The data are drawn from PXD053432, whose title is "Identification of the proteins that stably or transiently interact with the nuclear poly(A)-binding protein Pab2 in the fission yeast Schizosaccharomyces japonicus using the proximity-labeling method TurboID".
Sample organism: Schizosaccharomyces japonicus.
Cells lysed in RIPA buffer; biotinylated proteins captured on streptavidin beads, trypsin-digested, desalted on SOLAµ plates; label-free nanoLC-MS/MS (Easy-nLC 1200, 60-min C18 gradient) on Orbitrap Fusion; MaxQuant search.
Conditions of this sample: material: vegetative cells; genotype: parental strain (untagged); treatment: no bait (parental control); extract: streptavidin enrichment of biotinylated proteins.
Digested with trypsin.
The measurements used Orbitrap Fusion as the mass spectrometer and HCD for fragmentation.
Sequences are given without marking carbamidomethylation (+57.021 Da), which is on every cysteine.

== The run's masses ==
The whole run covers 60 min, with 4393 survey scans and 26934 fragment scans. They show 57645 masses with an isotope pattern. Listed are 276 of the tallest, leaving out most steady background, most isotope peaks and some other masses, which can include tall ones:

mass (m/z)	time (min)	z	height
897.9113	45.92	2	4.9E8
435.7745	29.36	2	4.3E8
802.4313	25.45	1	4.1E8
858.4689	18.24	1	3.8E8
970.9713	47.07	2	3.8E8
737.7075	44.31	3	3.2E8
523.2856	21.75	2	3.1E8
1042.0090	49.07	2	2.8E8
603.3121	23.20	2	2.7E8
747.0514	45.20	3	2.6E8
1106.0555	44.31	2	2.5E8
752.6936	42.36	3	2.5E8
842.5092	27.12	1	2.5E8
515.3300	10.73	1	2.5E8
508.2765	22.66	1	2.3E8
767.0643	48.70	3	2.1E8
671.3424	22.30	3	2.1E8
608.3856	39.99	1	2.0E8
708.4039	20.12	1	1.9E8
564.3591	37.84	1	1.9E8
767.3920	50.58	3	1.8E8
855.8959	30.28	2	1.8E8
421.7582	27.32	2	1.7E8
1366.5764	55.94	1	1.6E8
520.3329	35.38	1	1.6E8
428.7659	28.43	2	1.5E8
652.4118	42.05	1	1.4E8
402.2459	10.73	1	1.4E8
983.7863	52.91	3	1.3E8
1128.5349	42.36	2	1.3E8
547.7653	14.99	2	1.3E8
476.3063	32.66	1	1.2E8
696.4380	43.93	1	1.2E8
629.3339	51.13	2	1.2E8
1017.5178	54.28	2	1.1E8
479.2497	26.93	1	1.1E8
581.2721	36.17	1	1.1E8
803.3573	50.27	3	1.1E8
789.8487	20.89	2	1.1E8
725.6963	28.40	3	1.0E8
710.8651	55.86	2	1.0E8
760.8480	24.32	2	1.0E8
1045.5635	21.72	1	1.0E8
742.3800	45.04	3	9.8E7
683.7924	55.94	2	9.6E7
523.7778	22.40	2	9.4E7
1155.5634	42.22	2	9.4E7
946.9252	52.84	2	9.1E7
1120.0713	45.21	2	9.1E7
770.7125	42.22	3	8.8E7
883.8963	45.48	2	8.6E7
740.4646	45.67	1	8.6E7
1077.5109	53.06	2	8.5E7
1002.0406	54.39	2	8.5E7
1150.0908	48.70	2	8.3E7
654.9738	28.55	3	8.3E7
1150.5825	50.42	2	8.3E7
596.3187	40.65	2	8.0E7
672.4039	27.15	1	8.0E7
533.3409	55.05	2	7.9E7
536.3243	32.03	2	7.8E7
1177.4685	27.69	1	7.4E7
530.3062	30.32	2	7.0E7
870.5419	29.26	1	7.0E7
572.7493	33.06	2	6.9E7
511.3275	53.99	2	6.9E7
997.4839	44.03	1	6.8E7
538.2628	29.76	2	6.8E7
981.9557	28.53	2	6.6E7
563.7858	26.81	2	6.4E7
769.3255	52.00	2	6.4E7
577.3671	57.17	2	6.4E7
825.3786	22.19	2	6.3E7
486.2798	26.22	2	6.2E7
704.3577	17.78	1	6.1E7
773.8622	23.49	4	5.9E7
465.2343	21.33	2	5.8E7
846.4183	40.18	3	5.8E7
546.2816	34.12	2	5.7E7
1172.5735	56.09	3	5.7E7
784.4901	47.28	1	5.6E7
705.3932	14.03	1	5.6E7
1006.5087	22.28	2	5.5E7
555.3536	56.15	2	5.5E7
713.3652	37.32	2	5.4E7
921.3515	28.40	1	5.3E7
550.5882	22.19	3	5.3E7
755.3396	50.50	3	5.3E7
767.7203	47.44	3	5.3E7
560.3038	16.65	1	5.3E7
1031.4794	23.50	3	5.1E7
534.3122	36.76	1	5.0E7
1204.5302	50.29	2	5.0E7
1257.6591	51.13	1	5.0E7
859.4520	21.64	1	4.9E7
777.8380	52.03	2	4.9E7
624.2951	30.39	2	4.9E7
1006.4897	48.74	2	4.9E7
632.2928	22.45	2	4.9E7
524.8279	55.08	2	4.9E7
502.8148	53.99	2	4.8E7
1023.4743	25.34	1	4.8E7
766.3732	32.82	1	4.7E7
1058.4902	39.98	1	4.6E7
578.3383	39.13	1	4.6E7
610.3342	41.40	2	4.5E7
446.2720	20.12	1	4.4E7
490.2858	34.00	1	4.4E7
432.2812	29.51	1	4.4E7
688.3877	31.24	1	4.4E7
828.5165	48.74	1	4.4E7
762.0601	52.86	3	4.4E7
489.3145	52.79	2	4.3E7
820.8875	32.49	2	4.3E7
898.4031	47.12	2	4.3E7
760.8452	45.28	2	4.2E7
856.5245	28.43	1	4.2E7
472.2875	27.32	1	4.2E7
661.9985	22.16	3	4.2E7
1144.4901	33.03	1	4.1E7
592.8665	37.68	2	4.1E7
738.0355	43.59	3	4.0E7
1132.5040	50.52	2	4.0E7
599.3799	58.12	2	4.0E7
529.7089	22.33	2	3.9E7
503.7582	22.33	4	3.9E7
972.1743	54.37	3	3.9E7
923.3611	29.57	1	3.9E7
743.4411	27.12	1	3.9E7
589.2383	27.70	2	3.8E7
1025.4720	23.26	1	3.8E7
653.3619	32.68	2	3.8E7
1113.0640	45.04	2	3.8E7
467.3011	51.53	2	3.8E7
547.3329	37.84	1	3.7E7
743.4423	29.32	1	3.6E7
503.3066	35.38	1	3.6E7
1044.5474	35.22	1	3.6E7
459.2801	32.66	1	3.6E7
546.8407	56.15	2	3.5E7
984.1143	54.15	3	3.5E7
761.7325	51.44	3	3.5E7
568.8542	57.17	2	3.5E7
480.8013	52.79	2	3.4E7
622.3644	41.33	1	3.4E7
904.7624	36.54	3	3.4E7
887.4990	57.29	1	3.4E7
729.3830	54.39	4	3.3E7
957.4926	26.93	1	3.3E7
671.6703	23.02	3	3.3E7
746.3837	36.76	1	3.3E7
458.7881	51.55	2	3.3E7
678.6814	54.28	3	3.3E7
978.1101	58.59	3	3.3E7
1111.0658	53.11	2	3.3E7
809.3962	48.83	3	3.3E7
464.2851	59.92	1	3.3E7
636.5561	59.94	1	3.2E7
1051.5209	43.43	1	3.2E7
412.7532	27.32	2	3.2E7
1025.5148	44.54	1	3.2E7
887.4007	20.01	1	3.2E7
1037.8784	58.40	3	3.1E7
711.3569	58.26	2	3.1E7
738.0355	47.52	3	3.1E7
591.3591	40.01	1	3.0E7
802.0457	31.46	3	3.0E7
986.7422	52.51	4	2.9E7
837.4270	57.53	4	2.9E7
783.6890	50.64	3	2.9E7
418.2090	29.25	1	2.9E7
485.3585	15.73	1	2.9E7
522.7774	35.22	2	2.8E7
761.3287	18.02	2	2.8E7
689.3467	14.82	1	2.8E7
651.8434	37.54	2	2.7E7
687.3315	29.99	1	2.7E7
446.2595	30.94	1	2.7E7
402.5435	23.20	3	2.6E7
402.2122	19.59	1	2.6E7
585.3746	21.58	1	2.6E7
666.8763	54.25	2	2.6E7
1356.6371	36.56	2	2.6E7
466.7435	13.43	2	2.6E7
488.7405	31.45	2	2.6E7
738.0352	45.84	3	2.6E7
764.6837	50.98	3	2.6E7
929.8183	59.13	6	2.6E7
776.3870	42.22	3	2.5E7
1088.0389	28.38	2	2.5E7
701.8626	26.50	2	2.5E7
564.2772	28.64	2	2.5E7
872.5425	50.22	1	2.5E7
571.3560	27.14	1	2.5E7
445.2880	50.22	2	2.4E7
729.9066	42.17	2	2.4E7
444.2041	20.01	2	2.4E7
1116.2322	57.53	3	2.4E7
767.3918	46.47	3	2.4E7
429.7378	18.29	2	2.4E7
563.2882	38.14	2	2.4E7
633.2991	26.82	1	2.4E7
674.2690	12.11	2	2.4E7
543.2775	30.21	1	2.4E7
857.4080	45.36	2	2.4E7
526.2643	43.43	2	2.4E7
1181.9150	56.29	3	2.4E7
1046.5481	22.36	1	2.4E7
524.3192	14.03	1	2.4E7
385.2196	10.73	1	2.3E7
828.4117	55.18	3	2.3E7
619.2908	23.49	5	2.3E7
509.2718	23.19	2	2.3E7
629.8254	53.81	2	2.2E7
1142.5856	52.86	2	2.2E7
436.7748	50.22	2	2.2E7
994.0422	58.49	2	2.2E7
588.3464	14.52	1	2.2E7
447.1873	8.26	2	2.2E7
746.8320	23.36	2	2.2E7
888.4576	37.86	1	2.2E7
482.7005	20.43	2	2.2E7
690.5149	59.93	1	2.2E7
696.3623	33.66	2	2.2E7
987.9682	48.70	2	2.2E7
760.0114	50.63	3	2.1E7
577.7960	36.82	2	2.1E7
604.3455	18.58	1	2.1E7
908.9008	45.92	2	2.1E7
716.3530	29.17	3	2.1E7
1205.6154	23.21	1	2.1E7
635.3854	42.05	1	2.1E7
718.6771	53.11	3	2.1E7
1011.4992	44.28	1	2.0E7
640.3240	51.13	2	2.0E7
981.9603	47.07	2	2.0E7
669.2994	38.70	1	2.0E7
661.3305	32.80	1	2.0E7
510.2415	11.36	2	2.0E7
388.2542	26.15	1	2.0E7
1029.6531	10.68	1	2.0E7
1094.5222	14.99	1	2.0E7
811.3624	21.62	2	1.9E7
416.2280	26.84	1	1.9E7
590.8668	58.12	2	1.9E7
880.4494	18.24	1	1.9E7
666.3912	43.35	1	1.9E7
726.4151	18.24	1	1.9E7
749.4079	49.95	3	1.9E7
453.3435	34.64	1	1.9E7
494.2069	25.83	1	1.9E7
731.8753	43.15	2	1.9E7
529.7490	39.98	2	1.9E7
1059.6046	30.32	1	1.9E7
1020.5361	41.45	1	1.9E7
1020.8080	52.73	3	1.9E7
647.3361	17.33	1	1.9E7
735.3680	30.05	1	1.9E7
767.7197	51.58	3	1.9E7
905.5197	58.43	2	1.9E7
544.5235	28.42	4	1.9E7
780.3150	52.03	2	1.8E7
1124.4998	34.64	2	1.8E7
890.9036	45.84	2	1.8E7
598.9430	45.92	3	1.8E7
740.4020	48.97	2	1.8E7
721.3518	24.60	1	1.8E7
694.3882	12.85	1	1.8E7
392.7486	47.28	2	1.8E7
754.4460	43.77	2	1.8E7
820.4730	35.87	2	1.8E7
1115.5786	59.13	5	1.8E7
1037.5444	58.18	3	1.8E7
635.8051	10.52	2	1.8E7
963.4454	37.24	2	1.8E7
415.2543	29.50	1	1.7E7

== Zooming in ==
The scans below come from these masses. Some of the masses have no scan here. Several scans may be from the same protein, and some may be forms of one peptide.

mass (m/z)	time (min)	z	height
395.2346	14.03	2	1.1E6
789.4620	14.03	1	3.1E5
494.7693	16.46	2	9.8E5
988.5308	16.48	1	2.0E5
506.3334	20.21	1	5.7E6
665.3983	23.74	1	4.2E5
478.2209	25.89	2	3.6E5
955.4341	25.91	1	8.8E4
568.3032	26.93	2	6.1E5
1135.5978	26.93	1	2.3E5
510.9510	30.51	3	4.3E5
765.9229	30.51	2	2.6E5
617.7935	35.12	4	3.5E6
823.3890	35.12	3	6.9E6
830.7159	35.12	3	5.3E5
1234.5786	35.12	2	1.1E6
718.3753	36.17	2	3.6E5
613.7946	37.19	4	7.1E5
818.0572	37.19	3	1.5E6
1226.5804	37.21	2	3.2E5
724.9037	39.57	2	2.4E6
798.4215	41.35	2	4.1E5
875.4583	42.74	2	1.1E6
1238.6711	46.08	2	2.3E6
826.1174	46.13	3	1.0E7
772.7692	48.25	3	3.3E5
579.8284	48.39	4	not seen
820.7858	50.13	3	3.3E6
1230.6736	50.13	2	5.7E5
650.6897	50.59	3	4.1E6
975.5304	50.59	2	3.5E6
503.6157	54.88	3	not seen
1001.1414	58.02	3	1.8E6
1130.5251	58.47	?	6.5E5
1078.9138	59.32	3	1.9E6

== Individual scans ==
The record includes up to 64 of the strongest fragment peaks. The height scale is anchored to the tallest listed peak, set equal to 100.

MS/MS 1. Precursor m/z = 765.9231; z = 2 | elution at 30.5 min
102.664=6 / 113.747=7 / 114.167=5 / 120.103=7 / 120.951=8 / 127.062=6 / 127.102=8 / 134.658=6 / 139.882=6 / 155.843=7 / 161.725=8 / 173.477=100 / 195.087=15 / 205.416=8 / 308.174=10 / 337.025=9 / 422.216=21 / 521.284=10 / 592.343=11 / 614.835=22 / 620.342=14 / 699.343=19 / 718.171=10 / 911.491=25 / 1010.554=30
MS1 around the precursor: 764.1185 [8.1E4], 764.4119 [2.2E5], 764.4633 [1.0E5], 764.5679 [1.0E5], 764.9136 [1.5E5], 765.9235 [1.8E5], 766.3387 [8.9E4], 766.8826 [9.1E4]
Peptide: GHINVVVIGHVDSGK
Confidence: 90%
Source protein: Elongation factor 1-alpha (tef101, B6K628)
Ions assigned: 699.343 = y7+, 911.491 = y9+, 1010.554 = y10+, 195.087 = b2+, 308.174 = b3+, 422.216 = b4+, 521.284 = b5+, 620.342 = b6+

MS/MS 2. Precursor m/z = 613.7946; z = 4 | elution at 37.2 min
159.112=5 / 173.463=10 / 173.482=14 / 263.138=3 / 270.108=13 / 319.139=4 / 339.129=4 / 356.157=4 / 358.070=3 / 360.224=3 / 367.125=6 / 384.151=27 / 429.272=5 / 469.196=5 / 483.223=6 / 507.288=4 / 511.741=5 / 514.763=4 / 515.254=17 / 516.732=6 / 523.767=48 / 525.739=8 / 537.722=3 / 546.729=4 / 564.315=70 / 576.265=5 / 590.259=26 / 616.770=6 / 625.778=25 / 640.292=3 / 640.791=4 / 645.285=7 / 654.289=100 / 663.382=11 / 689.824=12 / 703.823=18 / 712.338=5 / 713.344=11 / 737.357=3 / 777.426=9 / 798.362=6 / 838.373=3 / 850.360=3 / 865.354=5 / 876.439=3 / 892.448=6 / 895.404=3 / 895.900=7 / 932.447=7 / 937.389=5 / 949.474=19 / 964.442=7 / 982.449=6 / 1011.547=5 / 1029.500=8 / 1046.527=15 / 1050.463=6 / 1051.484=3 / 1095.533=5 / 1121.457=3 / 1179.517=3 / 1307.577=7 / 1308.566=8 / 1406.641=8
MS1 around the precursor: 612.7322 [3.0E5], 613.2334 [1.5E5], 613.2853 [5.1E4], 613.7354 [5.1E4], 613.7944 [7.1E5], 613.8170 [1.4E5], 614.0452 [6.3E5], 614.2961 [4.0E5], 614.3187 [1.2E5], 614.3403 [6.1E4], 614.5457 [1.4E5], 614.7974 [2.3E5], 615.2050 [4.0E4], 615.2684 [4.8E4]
Peptide: SVEMHHESLEAGVPGDNVGFNVK
Confidence: 99%
Source protein: Elongation factor 1-alpha (tef101, B6K628)
Ions assigned: 360.224 = y3+, 507.288 = y4+, 564.315 = y5+, 663.382 = y6+, 777.426 = y7+, 892.448 = y8+, 949.474 = y9+, 1046.527 = y10+, 523.767 = y10++, 850.360 = b7+, 937.389 = b8+, 469.196 = b8++, 1050.463 = b9+, 525.739 = b9++, 1179.517 = b10+, 590.259 = b10++, 625.778 = b11++, 1307.577 = b12+, 654.289 = b12++, 1406.641 = b13+, 703.823 = b13++, 838.373 = b16++, 895.404 = b17++, 932.447 = y9-NH3+, 1029.500 = y10-NH3+, 514.763 = y10-H2O++, 515.254 = y10-NH3++, 516.732 = b9-H2O++, 616.770 = b11-H2O++, 645.285 = b12-H2O++, 964.442 = b19-H2O++, 159.112 = a2+, 270.108 = int. PGD, 319.139 = int. GFN, 384.151 = int. PGDN, 483.223 = int. PGDNV

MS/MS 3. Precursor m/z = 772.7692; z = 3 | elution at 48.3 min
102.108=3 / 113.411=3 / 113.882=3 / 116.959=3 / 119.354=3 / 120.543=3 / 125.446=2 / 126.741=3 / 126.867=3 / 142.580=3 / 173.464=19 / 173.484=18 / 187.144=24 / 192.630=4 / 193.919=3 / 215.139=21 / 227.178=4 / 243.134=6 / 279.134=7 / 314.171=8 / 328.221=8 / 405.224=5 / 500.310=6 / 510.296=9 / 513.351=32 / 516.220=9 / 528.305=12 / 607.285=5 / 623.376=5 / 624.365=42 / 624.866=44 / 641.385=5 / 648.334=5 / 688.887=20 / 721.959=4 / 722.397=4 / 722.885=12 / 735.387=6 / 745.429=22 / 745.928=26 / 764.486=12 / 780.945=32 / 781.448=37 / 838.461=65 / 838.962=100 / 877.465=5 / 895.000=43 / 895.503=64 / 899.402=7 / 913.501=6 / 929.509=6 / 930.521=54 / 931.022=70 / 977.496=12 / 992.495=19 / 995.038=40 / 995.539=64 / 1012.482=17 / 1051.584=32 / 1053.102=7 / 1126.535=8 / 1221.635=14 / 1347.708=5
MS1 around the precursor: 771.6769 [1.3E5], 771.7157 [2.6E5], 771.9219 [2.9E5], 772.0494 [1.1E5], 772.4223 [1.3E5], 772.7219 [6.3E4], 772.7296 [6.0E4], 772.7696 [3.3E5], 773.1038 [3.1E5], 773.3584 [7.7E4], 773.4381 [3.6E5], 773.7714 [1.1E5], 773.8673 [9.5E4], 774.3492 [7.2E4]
Peptide: TLLEAIDAIEPPARPTDKPLR
Confidence: 99%
Source protein: Elongation factor 1-alpha (tef101, B6K628)
Ions assigned: 513.351 = y4+, 624.365 = y11++, 688.887 = y12++, 745.429 = y13++, 780.945 = y14++, 838.461 = y15++, 895.000 = y16++, 930.521 = y17++, 995.038 = y18++, 1051.584 = y19++, 215.139 = b2+, 328.221 = b3+, 528.305 = b5+, 641.385 = b6+, 510.296 = b5-H2O+, 623.376 = b6-H2O+, 187.144 = a2+, 500.310 = a5+, 227.178 = int. LL, 243.134 = int. LE, 314.171 = int. LEA, 624.866 = y11++ M+1, 745.928 = y13++ M+1, 781.448 = y14++ M+1, 838.962 = y15++ M+1, 895.503 = y16++ M+1, 931.022 = y17++ M+1, 995.539 = y18++ M+1

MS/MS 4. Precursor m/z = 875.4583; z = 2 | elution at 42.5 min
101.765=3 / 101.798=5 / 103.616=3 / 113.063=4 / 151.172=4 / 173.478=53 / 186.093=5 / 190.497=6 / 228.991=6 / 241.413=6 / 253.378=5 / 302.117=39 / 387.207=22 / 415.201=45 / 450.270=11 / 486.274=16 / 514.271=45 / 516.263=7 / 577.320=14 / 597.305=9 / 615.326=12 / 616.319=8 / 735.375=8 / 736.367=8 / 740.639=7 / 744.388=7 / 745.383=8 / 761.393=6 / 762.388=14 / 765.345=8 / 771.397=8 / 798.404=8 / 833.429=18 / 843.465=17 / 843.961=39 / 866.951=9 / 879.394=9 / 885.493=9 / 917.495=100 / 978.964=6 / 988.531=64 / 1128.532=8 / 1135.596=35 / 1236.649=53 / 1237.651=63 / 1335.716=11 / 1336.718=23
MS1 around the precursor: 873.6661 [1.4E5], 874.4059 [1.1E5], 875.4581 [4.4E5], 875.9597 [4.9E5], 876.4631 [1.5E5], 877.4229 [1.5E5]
Peptide: PGM(+15.99)IVTFAPSGVTTEVK
Confidence: 90%
Source protein: Elongation factor 1-alpha (tef101, B6K628)
Ions assigned: 577.320 = y5+, 917.495 = y9+, 988.531 = y10+, 1135.596 = y11+, 1236.649 = y12+, 1335.716 = y13+, 302.117 = b3+, 415.201 = b4+, 514.271 = b5+, 762.388 = b7+, 833.429 = b8+, 450.270 = b5-CH4SO+, 597.305 = b6-H2O+, 387.207 = a4+, 486.274 = a5+, 843.465 = prec-CH4SO++, 866.951 = prec-NH3++, 1237.651 = y12+ M+1

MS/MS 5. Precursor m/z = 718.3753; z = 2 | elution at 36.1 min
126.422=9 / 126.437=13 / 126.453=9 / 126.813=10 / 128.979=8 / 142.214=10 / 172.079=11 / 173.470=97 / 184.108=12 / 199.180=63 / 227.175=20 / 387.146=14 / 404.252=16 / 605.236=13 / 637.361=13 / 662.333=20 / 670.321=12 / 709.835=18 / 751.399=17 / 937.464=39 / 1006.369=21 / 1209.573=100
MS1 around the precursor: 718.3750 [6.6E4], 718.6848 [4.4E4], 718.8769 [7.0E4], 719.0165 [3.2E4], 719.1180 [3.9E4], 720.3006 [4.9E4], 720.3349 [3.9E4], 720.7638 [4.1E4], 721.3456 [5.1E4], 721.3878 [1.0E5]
Peptide: IIGGGTGEFEAGISK
Confidence: 90%
Source protein: Elongation factor 1-alpha (tef101, B6K628)
Ions assigned: 404.252 = y4+, 751.399 = y7+, 937.464 = y9+, 1209.573 = y13+, 227.175 = b2+, 199.180 = a2+

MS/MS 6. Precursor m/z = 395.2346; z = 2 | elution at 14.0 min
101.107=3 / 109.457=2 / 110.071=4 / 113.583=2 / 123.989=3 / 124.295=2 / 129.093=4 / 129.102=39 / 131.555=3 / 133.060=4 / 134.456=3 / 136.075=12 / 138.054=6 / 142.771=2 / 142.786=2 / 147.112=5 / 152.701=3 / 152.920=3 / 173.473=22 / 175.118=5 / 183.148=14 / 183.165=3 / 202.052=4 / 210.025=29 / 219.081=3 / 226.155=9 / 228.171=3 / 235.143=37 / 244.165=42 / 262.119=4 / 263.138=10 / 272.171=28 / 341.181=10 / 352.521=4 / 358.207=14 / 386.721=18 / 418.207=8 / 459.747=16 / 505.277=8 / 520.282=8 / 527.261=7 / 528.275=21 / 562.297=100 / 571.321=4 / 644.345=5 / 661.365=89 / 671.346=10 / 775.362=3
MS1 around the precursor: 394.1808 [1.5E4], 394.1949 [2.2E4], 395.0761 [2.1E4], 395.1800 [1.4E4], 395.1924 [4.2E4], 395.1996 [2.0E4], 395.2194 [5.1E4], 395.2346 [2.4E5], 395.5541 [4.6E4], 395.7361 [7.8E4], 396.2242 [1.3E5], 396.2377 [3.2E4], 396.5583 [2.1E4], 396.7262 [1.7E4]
Peptide: KVGFNPK
Confidence: 99%
Source protein: Elongation factor 1-alpha (tef101, B6K628)
Ions assigned: 147.112 = y1+, 244.165 = y2+, 358.207 = y3+, 505.277 = y4+, 562.297 = y5+, 661.365 = y6+, 228.171 = b2+, 129.102 = y1-H2O+, 226.155 = y2-H2O+, 341.181 = y3-NH3+, 644.345 = y6-NH3+, 101.107 = a1+, 386.721 = prec-NH3++, 262.119 = int. FN, 418.207 = int. VGFN

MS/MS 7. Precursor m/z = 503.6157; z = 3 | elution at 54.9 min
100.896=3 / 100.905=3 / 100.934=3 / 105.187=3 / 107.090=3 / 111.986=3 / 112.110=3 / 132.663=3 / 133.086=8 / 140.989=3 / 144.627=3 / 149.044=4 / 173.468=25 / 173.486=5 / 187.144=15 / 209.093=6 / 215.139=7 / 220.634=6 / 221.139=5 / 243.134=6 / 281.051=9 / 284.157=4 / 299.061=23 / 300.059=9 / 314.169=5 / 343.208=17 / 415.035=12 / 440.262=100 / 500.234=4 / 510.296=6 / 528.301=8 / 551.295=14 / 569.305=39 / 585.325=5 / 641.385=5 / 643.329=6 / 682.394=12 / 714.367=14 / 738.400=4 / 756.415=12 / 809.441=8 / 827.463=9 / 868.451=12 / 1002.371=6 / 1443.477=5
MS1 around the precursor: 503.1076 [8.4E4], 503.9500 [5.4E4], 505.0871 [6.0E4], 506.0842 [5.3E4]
Relative to scan 3, this peptide measures about 807.46 Da lighter. Recurring here: that scan's b2+, b5+ and b6+. Shifted by that mass, divided by the ion's charge: that scan's y11++ to 220.634 (y4++ here).
Peptide: TLLEAIDAIEPPAR
Confidence: 99%
Source protein: Elongation factor 1-alpha (tef101, B6K628)
Ions assigned: 343.208 = y3+, 440.262 = y4+, 220.634 = y4++, 569.305 = y5+, 682.394 = y6+, 868.451 = y8+, 215.139 = b2+, 528.301 = b5+, 641.385 = b6+, 756.415 = b7+, 551.295 = y5-H2O+, 510.296 = b5-H2O+, 738.400 = b7-H2O+, 809.441 = b8-H2O+, 187.144 = a2+, 243.134 = int. LE, 314.169 = int. LEA

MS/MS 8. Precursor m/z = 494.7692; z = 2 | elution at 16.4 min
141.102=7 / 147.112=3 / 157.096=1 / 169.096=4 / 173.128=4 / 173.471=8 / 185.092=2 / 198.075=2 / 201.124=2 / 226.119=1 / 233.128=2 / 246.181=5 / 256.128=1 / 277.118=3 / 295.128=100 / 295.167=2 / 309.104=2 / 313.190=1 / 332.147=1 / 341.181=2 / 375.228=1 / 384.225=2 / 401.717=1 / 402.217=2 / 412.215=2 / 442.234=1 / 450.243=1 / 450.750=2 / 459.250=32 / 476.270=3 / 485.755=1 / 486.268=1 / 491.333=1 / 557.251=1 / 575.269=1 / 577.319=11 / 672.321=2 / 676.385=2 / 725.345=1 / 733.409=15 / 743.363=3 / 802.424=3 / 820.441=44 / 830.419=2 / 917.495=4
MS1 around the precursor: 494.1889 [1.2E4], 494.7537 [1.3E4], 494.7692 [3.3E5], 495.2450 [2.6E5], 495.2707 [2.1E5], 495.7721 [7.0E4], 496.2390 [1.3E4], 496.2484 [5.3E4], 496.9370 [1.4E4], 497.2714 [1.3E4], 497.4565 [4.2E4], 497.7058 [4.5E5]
Peptide: APSGVTTEVK
Confidence: 99%
Source protein: Elongation factor 1-alpha (tef101, B6K628)
Ions assigned: 147.112 = y1+, 246.181 = y2+, 375.228 = y3+, 476.270 = y4+, 577.319 = y5+, 676.385 = y6+, 733.409 = y7+, 820.441 = y8+, 917.495 = y9+, 459.250 = y9++, 169.096 = b2+, 256.128 = b3+, 412.215 = b5+, 743.363 = b8+, 802.424 = y8-H2O+, 401.717 = y8-H2O++, 450.243 = y9-H2O++, 725.345 = b8-H2O+, 141.102 = a2+, 384.225 = a5+, 157.096 = int. GV, 173.128 = int. VT-CO, 185.092 = int. PS, 201.124 = int. VT, 332.147 = int. TTE, 341.181 = int. PSGV

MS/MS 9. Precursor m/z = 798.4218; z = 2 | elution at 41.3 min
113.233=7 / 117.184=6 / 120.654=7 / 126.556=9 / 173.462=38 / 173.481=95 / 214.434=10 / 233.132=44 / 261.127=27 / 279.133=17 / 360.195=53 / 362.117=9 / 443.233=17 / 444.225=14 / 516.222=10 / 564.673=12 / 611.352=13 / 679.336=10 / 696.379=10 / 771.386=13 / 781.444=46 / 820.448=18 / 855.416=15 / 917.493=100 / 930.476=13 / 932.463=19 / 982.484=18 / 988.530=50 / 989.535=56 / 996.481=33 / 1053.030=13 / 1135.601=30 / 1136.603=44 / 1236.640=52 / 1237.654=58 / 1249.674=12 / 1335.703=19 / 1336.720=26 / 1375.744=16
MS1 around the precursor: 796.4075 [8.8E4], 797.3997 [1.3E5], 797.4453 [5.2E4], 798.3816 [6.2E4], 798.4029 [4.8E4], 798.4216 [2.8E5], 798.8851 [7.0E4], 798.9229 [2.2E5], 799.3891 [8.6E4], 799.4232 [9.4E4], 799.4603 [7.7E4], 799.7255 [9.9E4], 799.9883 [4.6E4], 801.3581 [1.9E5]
Compared with scan 4, the neutral mass is about 154.07 Da lighter. Shared peaks include scan 4's y9+, y10+, y11+, y12+ and y13+. Moved by the same mass: that scan's b4+ to 261.127 (b2+ here), b5+ to 360.195 (b3+ here).
Peptide: M(+15.99)IVTFAPSGVTTEVK
Confidence: 90%
Source protein: Elongation factor 1-alpha (tef101, B6K628)
Ions assigned: 820.448 = y8+, 917.493 = y9+, 988.530 = y10+, 1135.601 = y11+, 1236.640 = y12+, 1335.703 = y13+, 261.127 = b2+, 360.195 = b3+, 679.336 = b6+, 443.233 = b4-H2O+, 233.132 = a2+, 989.535 = y10+ M+1, 1237.654 = y12+ M+1

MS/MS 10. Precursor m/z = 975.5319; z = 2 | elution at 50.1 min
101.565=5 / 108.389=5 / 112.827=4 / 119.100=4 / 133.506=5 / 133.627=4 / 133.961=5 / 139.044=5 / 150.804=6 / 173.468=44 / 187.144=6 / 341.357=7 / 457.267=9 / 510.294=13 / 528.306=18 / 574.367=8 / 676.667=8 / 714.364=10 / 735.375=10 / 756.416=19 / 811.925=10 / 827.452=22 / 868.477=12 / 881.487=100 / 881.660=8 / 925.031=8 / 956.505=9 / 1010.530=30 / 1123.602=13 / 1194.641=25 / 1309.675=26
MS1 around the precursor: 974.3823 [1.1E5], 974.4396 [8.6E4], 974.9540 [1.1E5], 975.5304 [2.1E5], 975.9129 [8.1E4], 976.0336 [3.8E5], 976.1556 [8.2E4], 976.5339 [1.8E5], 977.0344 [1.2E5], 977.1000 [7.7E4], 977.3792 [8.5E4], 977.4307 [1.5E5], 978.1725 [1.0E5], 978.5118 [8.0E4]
Relative to scan 3, the neutral mass is about 366.24 Da lighter. Shared peaks include scan 3's b5+. Moved by the same mass, divided by the ion's charge: that scan's y18++ to 811.925 (y15++ here), y19++ to 868.477 (y16++ here).
Peptide: TLLEAIDAIEPPARPTDK
Confidence: 99%
Source protein: Elongation factor 1-alpha (tef101, B6K628)
Ions assigned: 881.487 = y8+, 1010.530 = y9+, 1194.641 = y11+, 1309.675 = y12+, 811.925 = y15++, 868.477 = y16++, 457.267 = b4+, 528.306 = b5+, 756.416 = b7+, 827.452 = b8+, 510.294 = b5-H2O+, 187.144 = a2+

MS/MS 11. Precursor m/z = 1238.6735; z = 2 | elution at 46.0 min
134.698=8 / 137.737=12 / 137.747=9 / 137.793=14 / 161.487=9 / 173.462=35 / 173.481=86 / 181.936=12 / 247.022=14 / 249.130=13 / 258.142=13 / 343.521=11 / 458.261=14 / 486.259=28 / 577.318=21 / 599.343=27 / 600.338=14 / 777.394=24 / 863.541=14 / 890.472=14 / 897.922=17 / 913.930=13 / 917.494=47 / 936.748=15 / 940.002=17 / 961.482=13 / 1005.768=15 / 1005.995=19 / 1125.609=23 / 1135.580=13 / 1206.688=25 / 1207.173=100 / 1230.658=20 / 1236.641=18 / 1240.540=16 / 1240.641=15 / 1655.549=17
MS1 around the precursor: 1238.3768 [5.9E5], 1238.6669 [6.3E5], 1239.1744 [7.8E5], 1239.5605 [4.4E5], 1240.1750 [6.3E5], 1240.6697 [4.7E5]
Compared with scan 4, this peptide measures about 726.43 Da heavier. Recurring here: scan 4's y5+, y9+, y11+ and y12+.
Peptide: VETGVIKPGM(+15.99)IVTFAPSGVTTEVK
Confidence: 90%
Source protein: Elongation factor 1-alpha (tef101, B6K628)
Ions assigned: 577.318 = y5+, 917.494 = y9+, 1135.580 = y11+, 1236.641 = y12+, 486.259 = b5+, 599.343 = b6+, 458.261 = y4-H2O+

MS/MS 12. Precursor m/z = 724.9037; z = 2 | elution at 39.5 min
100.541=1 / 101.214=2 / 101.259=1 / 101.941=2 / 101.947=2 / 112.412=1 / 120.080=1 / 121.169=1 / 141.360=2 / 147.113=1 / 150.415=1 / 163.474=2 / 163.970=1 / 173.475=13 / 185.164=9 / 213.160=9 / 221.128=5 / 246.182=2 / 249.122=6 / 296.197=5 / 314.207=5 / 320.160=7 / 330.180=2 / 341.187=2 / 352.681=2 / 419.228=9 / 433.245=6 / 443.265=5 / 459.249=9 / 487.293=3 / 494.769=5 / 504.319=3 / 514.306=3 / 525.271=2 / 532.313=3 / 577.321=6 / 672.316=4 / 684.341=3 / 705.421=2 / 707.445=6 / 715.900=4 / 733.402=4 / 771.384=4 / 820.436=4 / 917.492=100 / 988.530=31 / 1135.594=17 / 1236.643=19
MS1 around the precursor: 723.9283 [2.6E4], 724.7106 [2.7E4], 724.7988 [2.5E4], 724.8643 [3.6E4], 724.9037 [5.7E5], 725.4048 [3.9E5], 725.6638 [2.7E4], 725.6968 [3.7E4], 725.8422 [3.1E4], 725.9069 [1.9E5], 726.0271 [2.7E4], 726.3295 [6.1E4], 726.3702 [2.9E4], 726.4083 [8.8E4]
Relative to scan 8, this peptide measures about 460.27 Da heavier. Recurring here: scan 8's y1+, y2+, y5+, y7+, y8+, y9+ and y9++.
Peptide: IVTFAPSGVTTEVK
Confidence: 99%
Source protein: Elongation factor 1-alpha (tef101, B6K628)
Ions assigned: 147.113 = y1+, 246.182 = y2+, 577.321 = y5+, 733.402 = y7+, 820.436 = y8+, 917.492 = y9+, 459.249 = y9++, 988.530 = y10+, 494.769 = y10++, 1135.594 = y11+, 1236.643 = y12+, 213.160 = b2+, 314.207 = b3+, 532.313 = b5+, 296.197 = b3-H2O+, 443.265 = b4-H2O+, 514.306 = b5-H2O+, 185.164 = a2+, 504.319 = a5+, 715.900 = prec-H2O++, 221.128 = int. TF-CO, 249.122 = int. TF, 320.160 = int. TFA, 419.228 = int. VTFA, 120.080 = F immonium

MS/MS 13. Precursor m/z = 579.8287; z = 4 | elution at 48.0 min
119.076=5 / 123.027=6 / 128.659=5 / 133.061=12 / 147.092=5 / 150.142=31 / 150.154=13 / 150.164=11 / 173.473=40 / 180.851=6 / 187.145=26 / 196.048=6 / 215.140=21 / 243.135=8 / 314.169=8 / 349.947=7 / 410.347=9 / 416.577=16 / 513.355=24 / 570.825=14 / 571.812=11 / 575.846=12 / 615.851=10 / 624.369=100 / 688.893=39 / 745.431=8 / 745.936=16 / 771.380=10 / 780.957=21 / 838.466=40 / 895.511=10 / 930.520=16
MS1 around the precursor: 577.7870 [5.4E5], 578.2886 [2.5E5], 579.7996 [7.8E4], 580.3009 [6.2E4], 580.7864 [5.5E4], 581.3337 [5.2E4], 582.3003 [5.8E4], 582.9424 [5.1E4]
The same neutral mass as scan 3, in a different charge state and at about the same time. Shared peaks include scan 3's b2+, y4+, y11++, y12++, y13++, y14++, y15++ and y17++.
Peptide: TLLEAIDAIEPPARPTDKPLR
Confidence: 90%
Source protein: Elongation factor 1-alpha (tef101, B6K628)
Ions assigned: 513.355 = y4+, 575.846 = y10++, 624.369 = y11++, 416.577 = y11+++, 688.893 = y12++, 745.431 = y13++, 780.957 = y14++, 838.466 = y15++, 930.520 = y17++, 215.140 = b2+, 615.851 = y11-NH3++, 187.145 = a2+, 243.135 = int. LE

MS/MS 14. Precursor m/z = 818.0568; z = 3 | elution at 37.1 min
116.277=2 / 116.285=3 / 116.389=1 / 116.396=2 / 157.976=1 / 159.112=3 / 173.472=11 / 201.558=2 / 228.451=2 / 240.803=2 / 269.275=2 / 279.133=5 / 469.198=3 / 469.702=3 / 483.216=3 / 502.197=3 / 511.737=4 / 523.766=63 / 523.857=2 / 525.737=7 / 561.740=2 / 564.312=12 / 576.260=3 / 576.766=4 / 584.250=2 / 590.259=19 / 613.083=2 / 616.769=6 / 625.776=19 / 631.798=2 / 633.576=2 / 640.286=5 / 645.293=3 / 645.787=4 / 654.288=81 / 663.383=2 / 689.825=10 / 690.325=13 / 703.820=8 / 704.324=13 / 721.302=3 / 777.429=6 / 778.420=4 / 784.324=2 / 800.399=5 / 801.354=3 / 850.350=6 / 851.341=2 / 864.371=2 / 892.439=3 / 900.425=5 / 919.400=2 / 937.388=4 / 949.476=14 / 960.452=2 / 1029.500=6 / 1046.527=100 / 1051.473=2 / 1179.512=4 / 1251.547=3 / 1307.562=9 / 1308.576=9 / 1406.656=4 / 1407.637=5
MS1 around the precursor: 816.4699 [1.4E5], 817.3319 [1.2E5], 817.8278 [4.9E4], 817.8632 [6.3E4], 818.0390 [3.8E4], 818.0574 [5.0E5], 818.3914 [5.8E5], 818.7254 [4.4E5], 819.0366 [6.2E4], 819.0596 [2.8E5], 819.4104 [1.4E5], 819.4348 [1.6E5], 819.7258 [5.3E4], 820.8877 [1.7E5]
Same neutral mass as scan 2, at another charge and at about the same time. Shared peaks include that scan's b12++, b13++, y5+, y6+, y7+, y9+, y10+ and y10++.
Peptide: SVEMHHESLEAGVPGDNVGFNVK
Confidence: 99%
Source protein: Elongation factor 1-alpha (tef101, B6K628)
Ions assigned: 564.312 = y5+, 663.383 = y6+, 777.429 = y7+, 949.476 = y9+, 1046.527 = y10+, 523.766 = y10++, 584.250 = b5+, 721.302 = b6+, 850.350 = b7+, 937.388 = b8+, 469.198 = b8++, 525.737 = b9++, 1179.512 = b10+, 590.259 = b10++, 625.776 = b11++, 1307.562 = b12+, 654.288 = b12++, 703.820 = b13++, 1029.500 = y10-NH3+, 616.769 = b11-H2O++, 159.112 = a2+, 469.702 = b8++ M+1, 704.324 = b13++ M+1, 1308.576 = b12+ M+1

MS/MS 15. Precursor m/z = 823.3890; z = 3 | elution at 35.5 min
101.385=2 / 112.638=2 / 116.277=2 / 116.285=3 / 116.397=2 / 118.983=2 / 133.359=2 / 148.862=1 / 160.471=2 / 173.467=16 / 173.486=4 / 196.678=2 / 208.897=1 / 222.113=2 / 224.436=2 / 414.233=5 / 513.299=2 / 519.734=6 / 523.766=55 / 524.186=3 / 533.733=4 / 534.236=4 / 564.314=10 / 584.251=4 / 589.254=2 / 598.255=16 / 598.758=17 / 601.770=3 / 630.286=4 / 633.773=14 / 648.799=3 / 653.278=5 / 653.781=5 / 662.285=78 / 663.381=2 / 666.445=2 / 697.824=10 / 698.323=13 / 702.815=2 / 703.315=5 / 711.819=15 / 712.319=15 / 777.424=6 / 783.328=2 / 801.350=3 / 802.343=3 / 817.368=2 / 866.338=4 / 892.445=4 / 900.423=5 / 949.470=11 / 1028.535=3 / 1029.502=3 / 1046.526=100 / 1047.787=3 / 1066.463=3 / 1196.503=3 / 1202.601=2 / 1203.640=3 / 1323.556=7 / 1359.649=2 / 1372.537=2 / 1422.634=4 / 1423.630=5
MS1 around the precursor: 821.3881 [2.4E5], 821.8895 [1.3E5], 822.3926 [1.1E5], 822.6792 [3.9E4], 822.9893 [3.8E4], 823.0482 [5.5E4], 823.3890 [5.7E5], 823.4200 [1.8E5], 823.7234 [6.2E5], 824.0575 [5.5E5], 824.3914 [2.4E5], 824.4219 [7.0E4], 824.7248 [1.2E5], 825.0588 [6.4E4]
Compared with scan 2, the neutral mass is about 16.00 Da heavier. The peaks in common include that scan's y5+, y6+, y7+, y8+, y9+, y10+ and y10++. Shifted by that mass, divided by the ion's charge: scan 2's b7+ to 866.338, b9+ to 1066.463, b9++ to 533.733, b10++ to 598.255, b11++ to 633.773.
Peptide: SVEM(+15.99)HHESLEAGVPGDNVGFNVK
Confidence: 98%
Source protein: Elongation factor 1-alpha (tef101, B6K628)
Ions assigned: 564.314 = y5+, 663.381 = y6+, 777.424 = y7+, 892.445 = y8+, 949.470 = y9+, 1046.526 = y10+, 523.766 = y10++, 1202.601 = y12+, 866.338 = b7+, 1066.463 = b9+, 533.733 = b9++, 598.255 = b10++, 633.773 = b11++, 1323.556 = b12+, 662.285 = b12++, 1422.634 = b13+, 711.819 = b13++, 1029.502 = y10-NH3+, 802.343 = b7-CH4SO+, 589.254 = b10-H2O++, 653.278 = b12-H2O++, 702.815 = b13-H2O++, 534.236 = b9++ M+1, 598.758 = b10++ M+1, 653.781 = b12-H2O++ M+1, 712.319 = b13++ M+1, 1423.630 = b13+ M+1

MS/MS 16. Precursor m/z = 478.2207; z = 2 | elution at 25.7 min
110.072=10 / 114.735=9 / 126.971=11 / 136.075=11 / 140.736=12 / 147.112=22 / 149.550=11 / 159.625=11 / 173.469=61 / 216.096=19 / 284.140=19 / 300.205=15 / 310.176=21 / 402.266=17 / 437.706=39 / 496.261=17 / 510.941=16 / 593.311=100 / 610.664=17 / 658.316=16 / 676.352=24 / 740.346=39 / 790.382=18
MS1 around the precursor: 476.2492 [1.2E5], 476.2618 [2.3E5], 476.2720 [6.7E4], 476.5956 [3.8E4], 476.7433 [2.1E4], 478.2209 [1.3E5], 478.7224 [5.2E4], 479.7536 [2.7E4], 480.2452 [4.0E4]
Peptide: TNM(+15.99)PWYK
Confidence: 99%
Source protein: Elongation factor 1-alpha (tef101, B6K628)
Ions assigned: 147.112 = y1+, 310.176 = y2+, 496.261 = y3+, 593.311 = y4+, 740.346 = y5+, 216.096 = b2+, 284.140 = int. PW, 136.075 = Y immonium

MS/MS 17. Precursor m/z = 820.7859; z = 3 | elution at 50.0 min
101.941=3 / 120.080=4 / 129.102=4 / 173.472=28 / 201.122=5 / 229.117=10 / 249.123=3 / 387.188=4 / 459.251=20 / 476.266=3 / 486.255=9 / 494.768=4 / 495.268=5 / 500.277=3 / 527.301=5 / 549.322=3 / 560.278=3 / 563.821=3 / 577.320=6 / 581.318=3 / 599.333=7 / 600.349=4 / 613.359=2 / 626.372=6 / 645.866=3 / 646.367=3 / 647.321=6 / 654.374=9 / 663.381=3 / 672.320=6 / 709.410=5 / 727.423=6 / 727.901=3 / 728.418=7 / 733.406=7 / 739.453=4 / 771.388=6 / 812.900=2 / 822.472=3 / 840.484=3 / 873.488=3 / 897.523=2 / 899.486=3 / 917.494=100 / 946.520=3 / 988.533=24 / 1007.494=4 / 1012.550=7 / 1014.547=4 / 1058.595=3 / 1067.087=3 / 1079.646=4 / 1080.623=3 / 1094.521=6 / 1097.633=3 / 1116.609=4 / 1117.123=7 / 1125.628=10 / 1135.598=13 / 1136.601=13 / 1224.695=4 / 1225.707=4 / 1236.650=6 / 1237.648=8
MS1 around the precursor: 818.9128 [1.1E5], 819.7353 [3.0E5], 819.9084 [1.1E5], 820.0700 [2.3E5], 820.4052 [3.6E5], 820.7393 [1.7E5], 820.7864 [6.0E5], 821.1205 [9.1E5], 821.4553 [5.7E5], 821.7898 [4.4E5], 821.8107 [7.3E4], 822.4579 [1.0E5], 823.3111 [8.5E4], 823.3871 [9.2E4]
Against scan 11, the neutral mass is about 16.00 Da lighter. Shared peaks include that scan's b5+, b6+, y5+, y9+, y11+ and y12+.
Peptide: VETGVIKPGMIVTFAPSGVTTEVK
Confidence: 99%
Source protein: Elongation factor 1-alpha (tef101, B6K628)
Ions assigned: 476.266 = y4+, 577.320 = y5+, 733.406 = y7+, 917.494 = y9+, 459.251 = y9++, 988.533 = y10+, 494.768 = y10++, 1135.598 = y11+, 1236.650 = y12+, 1116.609 = y22++, 229.117 = b2+, 387.188 = b4+, 486.255 = b5+, 599.333 = b6+, 727.423 = b7+, 1012.550 = b10+, 1125.628 = b11+, 1224.695 = b12+, 663.381 = b13++, 129.102 = y1-H2O+, 899.486 = y9-H2O+, 654.374 = b13-H2O++, 727.901 = b14-H2O++, 201.122 = a2+, 1097.633 = a11+, 249.123 = int. TF, 120.080 = F immonium, 1136.601 = y11+ M+1, 1225.707 = b12+ M+1, 1237.648 = y12+ M+1

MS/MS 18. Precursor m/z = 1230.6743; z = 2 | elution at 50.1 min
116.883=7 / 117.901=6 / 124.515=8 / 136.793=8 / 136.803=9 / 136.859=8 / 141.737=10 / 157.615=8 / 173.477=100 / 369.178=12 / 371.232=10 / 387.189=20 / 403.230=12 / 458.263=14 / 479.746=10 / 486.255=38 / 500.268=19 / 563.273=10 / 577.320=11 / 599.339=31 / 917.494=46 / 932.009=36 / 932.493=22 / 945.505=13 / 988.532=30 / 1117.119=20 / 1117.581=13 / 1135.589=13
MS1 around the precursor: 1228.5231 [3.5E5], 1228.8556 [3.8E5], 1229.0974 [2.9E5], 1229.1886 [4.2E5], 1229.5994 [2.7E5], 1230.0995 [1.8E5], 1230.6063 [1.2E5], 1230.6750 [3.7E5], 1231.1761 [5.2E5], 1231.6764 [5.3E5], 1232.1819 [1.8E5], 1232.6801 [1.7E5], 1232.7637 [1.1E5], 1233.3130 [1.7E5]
The same neutral mass as scan 17, at another charge and at about the same time. The peaks in common include that scan's b4+, b5+, b6+, y5+, y9+, y10+ and y11+.
Peptide: VETGVIKPGMIVTFAPSGVTTEVK
Confidence: 90%
Source protein: Elongation factor 1-alpha (tef101, B6K628)
Ions assigned: 577.320 = y5+, 917.494 = y9+, 988.532 = y10+, 1135.589 = y11+, 387.189 = b4+, 486.255 = b5+, 599.339 = b6+, 458.263 = y4-H2O+, 1117.581 = y11-H2O+, 369.178 = b4-H2O+, 371.232 = int. TGVI

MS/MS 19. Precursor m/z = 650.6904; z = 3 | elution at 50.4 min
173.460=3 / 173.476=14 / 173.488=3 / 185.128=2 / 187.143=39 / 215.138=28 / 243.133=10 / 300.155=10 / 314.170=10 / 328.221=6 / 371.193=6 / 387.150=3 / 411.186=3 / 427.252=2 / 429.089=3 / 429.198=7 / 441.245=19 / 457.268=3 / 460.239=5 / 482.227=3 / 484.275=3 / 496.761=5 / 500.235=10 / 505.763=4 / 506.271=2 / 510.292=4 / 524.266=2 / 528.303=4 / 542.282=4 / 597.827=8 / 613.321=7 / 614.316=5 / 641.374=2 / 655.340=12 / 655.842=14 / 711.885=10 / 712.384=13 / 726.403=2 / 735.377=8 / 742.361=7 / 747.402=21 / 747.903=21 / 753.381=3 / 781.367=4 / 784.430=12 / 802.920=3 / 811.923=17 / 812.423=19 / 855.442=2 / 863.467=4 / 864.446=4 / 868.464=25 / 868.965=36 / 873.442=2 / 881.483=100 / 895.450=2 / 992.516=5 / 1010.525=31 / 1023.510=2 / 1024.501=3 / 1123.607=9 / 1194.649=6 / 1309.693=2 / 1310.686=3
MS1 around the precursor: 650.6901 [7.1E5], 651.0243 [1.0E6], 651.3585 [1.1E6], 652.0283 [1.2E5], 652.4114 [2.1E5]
Same neutral mass as scan 10, in a different charge state and at about the same time. Shared peaks include that scan's b4+, b5+, y8+, y9+, y11+, y15++ and y16++.
Peptide: TLLEAIDAIEPPARPTDK
Confidence: 99%
Source protein: Elongation factor 1-alpha (tef101, B6K628)
Ions assigned: 460.239 = y4+, 784.430 = y7+, 881.483 = y8+, 441.245 = y8++, 1010.525 = y9+, 505.763 = y9++, 1123.607 = y10+, 1194.649 = y11+, 597.827 = y11++, 655.340 = y12++, 711.885 = y13++, 747.402 = y14++, 811.923 = y15++, 868.464 = y16++, 215.138 = b2+, 328.221 = b3+, 457.268 = b4+, 528.303 = b5+, 863.467 = y8-H2O+, 992.516 = y9-H2O+, 496.761 = y9-H2O++, 802.920 = y15-H2O++, 510.292 = b5-H2O+, 187.143 = a2+, 185.128 = int. AI, 243.133 = int. LE, 300.155 = int. AID, 314.170 = int. LEA, 371.193 = int. AIDA, 427.252 = int. LLEA, 429.198 = int. EAID, 655.842 = y12++ M+1, 712.384 = y13++ M+1, 747.903 = y14++ M+1, 812.423 = y15++ M+1, 868.965 = y16++ M+1

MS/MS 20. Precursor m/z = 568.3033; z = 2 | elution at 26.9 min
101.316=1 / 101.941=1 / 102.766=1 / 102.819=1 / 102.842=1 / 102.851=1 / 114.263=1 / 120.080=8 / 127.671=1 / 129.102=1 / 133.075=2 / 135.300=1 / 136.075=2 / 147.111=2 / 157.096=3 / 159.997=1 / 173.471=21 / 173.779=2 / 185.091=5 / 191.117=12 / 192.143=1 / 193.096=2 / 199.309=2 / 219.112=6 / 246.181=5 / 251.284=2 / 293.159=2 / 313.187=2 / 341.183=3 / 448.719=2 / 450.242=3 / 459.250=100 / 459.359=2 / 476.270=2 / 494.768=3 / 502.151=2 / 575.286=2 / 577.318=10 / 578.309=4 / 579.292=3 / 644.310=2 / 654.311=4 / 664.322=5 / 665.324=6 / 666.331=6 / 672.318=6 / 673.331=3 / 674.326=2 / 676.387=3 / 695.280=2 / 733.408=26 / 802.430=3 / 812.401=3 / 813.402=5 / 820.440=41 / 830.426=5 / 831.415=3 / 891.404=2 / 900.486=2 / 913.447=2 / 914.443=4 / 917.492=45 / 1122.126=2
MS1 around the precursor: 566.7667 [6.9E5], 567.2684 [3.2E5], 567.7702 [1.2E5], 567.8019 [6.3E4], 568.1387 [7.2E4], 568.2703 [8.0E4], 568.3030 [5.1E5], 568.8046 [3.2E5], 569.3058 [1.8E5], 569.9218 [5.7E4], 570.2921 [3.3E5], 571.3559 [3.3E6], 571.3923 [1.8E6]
Relative to scan 8, the neutral mass is about 147.07 Da heavier. The peaks in common include scan 8's y2+, y4+, y5+, y6+, y7+, y8+, y9+ and y9++.
Peptide: FAPSGVTTEVK
Confidence: 99%
Source protein: Elongation factor 1-alpha (tef101, B6K628)
Ions assigned: 147.111 = y1+, 246.181 = y2+, 476.270 = y4+, 577.318 = y5+, 676.387 = y6+, 733.408 = y7+, 820.440 = y8+, 917.492 = y9+, 459.250 = y9++, 494.768 = y10++, 219.112 = b2+, 129.102 = y1-H2O+, 802.430 = y8-H2O+, 450.242 = y9-H2O++, 191.117 = a2+, 157.096 = int. GV, 185.091 = int. PS, 341.183 = int. PSGV, 120.080 = F immonium

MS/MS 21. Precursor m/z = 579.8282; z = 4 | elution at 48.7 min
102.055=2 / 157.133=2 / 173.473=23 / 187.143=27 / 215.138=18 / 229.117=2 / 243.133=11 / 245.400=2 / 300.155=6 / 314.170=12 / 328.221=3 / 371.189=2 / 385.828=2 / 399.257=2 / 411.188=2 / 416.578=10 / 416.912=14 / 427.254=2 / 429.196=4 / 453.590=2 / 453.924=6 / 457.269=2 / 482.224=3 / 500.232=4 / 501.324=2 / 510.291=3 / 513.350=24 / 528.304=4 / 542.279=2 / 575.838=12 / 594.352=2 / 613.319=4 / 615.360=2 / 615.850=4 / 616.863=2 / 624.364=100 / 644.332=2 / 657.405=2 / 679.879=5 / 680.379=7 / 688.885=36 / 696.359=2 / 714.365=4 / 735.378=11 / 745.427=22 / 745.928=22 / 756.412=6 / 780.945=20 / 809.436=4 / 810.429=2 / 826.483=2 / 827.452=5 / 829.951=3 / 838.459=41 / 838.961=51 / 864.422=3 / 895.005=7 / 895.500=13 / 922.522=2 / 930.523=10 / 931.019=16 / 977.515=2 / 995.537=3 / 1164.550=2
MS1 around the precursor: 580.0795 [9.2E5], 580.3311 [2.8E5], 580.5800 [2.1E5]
The same precursor as scan 13. Recurring here: that scan's y10++, y11++, y11+++, y12++, y13++, y14++, y15++ and y17++.
Peptide: TLLEAIDAIEPPARPTDKPLR
Confidence: 99%
Source protein: Elongation factor 1-alpha (tef101, B6K628)
Ions assigned: 513.350 = y4+, 826.483 = y7+, 575.838 = y10++, 624.364 = y11++, 416.578 = y11+++, 688.885 = y12++, 745.427 = y13++, 780.945 = y14++, 838.459 = y15++, 895.005 = y16++, 930.523 = y17++, 215.138 = b2+, 328.221 = b3+, 457.269 = b4+, 528.304 = b5+, 756.412 = b7+, 827.452 = b8+, 615.360 = y11-H2O++, 615.850 = y11-NH3++, 679.879 = y12-H2O++, 680.379 = y12-NH3++, 829.951 = y15-NH3++, 510.291 = b5-H2O+, 809.436 = b8-H2O+, 922.522 = b9-H2O+, 187.143 = a2+, 229.117 = int. ID, 243.133 = int. LE, 300.155 = int. AID, 314.170 = int. LEA, 371.189 = int. AIDA, 427.254 = int. LLEA, 429.196 = int. EAID, 102.055 = E immonium, 416.912 = y11+++ M+1, 745.928 = y13++ M+1, 838.961 = y15++ M+1, 895.500 = y16++ M+1, 931.019 = y17++ M+1

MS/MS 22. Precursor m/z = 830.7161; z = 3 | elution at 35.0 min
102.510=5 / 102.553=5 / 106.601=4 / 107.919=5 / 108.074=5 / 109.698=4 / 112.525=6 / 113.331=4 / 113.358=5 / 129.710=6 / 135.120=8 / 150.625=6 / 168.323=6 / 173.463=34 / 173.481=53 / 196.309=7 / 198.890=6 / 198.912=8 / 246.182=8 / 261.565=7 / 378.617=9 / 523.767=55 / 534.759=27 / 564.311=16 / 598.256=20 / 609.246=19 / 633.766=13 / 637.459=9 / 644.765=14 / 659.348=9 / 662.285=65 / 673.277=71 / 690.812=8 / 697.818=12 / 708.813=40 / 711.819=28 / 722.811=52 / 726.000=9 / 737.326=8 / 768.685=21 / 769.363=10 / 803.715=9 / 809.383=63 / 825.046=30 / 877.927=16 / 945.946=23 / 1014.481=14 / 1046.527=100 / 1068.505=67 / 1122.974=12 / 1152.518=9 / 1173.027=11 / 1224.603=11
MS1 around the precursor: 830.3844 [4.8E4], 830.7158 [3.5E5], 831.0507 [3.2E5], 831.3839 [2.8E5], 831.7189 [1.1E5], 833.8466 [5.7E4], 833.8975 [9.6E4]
Peptide: SVEM(+15.99)HHESLEAGVPGDNVGFNVK, carrying a sodium ion in place of a proton (+21.982 Da) at an undetermined site
Confidence: 40%
Source protein: Elongation factor 1-alpha (tef101, B6K628), if the peptide is right
Ions assigned: 246.182 = y2+, 564.311 = y5+, 1068.505 = y10+, 534.759 = y10++, 1224.603 = y12+, 945.946 = y18++, 1014.481 = y19++, 1152.518 = y21++, 768.685 = y21+++, 598.256 = b10++, 633.766 = b11++, 662.285 = b12++, 711.819 = b13++, 1122.974 = b21++, 809.383 = prec-CH4SO+++, 825.046 = prec-NH3+++

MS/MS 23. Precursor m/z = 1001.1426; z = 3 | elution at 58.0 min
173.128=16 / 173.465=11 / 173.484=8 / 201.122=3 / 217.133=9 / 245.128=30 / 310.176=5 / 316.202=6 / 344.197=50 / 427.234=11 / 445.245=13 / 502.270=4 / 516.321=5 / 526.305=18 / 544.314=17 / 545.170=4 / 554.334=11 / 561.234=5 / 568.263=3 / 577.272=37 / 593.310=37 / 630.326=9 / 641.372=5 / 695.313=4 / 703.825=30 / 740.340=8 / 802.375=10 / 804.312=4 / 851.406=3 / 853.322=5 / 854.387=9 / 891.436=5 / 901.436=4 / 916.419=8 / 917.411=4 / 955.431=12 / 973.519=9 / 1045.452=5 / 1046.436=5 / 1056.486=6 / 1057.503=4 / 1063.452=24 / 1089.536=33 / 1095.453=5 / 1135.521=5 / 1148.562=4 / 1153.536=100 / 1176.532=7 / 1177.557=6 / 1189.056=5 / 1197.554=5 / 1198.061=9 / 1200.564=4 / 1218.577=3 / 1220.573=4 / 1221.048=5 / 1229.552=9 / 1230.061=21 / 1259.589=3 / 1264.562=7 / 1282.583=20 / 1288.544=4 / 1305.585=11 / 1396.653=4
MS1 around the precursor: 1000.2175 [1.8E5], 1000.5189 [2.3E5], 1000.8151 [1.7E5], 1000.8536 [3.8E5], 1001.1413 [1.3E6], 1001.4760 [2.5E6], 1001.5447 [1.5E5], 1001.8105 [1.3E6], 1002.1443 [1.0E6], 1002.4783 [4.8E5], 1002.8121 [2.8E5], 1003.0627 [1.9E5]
Relative to scan 16, the neutral mass is about 2045.98 Da heavier. Shared peaks include scan 16's y2+, y4+ and y5+.
Peptide: TVPFVPISGFQGDNM(+15.99)IEPTTNM(+15.99)PWYK
Confidence: 90%
Source protein: Elongation factor 1-alpha (tef101, B6K628)
Ions assigned: 310.176 = y2+, 593.310 = y4+, 740.340 = y5+, 854.387 = y6+, 955.431 = y7+, 1056.486 = y8+, 1153.536 = y9+, 577.272 = y9++, 1282.583 = y10+, 1229.552 = y21++, 201.122 = b2+, 445.245 = b4+, 544.314 = b5+, 641.372 = b6+, 891.436 = y7-CH4SO+, 1089.536 = y9-CH4SO+, 1135.521 = y9-H2O+, 568.263 = y9-H2O++, 1218.577 = y10-CH4SO+, 1264.562 = y10-H2O+, 1197.554 = y21-CH4SO++, 1221.048 = y21-NH3++, 427.234 = b4-H2O+, 526.305 = b5-H2O+, 173.128 = a2+, 516.321 = a5+, 217.133 = int. PF-CO, 245.128 = int. PF, 344.197 = int. VPF, 502.270 = int. PISGF, 554.334 = int. PFVPI, 561.234 = int. PTTNM(+15.99), 630.326 = int. PISGFQ, 1198.061 = y21-CH4SO++ M+1, 1230.061 = y21++ M+1

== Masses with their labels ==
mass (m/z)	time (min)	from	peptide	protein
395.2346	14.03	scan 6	KVGFNPK	tef101
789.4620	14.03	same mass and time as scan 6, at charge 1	KVGFNPK	tef101
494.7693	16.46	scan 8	APSGVTTEVK	tef101
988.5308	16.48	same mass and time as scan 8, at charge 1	APSGVTTEVK	tef101
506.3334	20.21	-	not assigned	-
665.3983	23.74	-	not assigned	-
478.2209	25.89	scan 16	TNM(+15.99)PWYK	tef101
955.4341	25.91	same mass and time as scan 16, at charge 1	TNM(+15.99)PWYK	tef101
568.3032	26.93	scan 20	FAPSGVTTEVK	tef101
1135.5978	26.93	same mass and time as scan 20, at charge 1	FAPSGVTTEVK	tef101
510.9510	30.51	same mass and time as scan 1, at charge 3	GHINVVVIGHVDSGK	tef101
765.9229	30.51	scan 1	GHINVVVIGHVDSGK	tef101
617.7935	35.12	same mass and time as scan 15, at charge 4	SVEM(+15.99)HHESLEAGVPGDNVGFNVK	tef101
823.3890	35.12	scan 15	SVEM(+15.99)HHESLEAGVPGDNVGFNVK	tef101
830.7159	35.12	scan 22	SVEM(+15.99)HHESLEAGVPGDNVGFNVK with a sodium ion in place of a proton (+21.982 Da) (unlocalised) (only a guess)	tef101, if the peptide is right
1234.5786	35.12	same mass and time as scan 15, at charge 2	SVEM(+15.99)HHESLEAGVPGDNVGFNVK	tef101
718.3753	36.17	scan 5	IIGGGTGEFEAGISK	tef101
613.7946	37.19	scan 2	SVEMHHESLEAGVPGDNVGFNVK	tef101
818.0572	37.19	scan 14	SVEMHHESLEAGVPGDNVGFNVK	tef101
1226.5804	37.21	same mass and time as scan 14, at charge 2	SVEMHHESLEAGVPGDNVGFNVK	tef101
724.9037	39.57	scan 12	IVTFAPSGVTTEVK	tef101
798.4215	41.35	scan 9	M(+15.99)IVTFAPSGVTTEVK	tef101
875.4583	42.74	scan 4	PGM(+15.99)IVTFAPSGVTTEVK	tef101
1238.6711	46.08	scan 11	VETGVIKPGM(+15.99)IVTFAPSGVTTEVK	tef101
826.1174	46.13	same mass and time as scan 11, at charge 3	VETGVIKPGM(+15.99)IVTFAPSGVTTEVK	tef101
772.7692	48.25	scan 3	TLLEAIDAIEPPARPTDKPLR	tef101
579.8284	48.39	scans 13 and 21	TLLEAIDAIEPPARPTDKPLR	tef101
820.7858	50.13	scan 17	VETGVIKPGMIVTFAPSGVTTEVK	tef101
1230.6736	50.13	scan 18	VETGVIKPGMIVTFAPSGVTTEVK	tef101
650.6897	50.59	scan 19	TLLEAIDAIEPPARPTDK	tef101
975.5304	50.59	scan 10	TLLEAIDAIEPPARPTDK	tef101
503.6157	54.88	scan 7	TLLEAIDAIEPPAR	tef101
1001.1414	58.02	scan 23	TVPFVPISGFQGDNM(+15.99)IEPTTNM(+15.99)PWYK	tef101
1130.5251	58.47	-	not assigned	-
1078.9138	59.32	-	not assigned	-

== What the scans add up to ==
- Scans 1, 2, 3, 4, 5, 6, 7, 8, 9, 10, 11, 12, 13, 14, 15, 16, 17, 18, 19, 20, 21 and 23: 15 peptides of Elongation factor 1-alpha (tef101, B6K628). These scans cover residues 6-20, 115-129, 178-210, 225-245 and 265-311 of its 459 residues. Scan 22 may belong here too.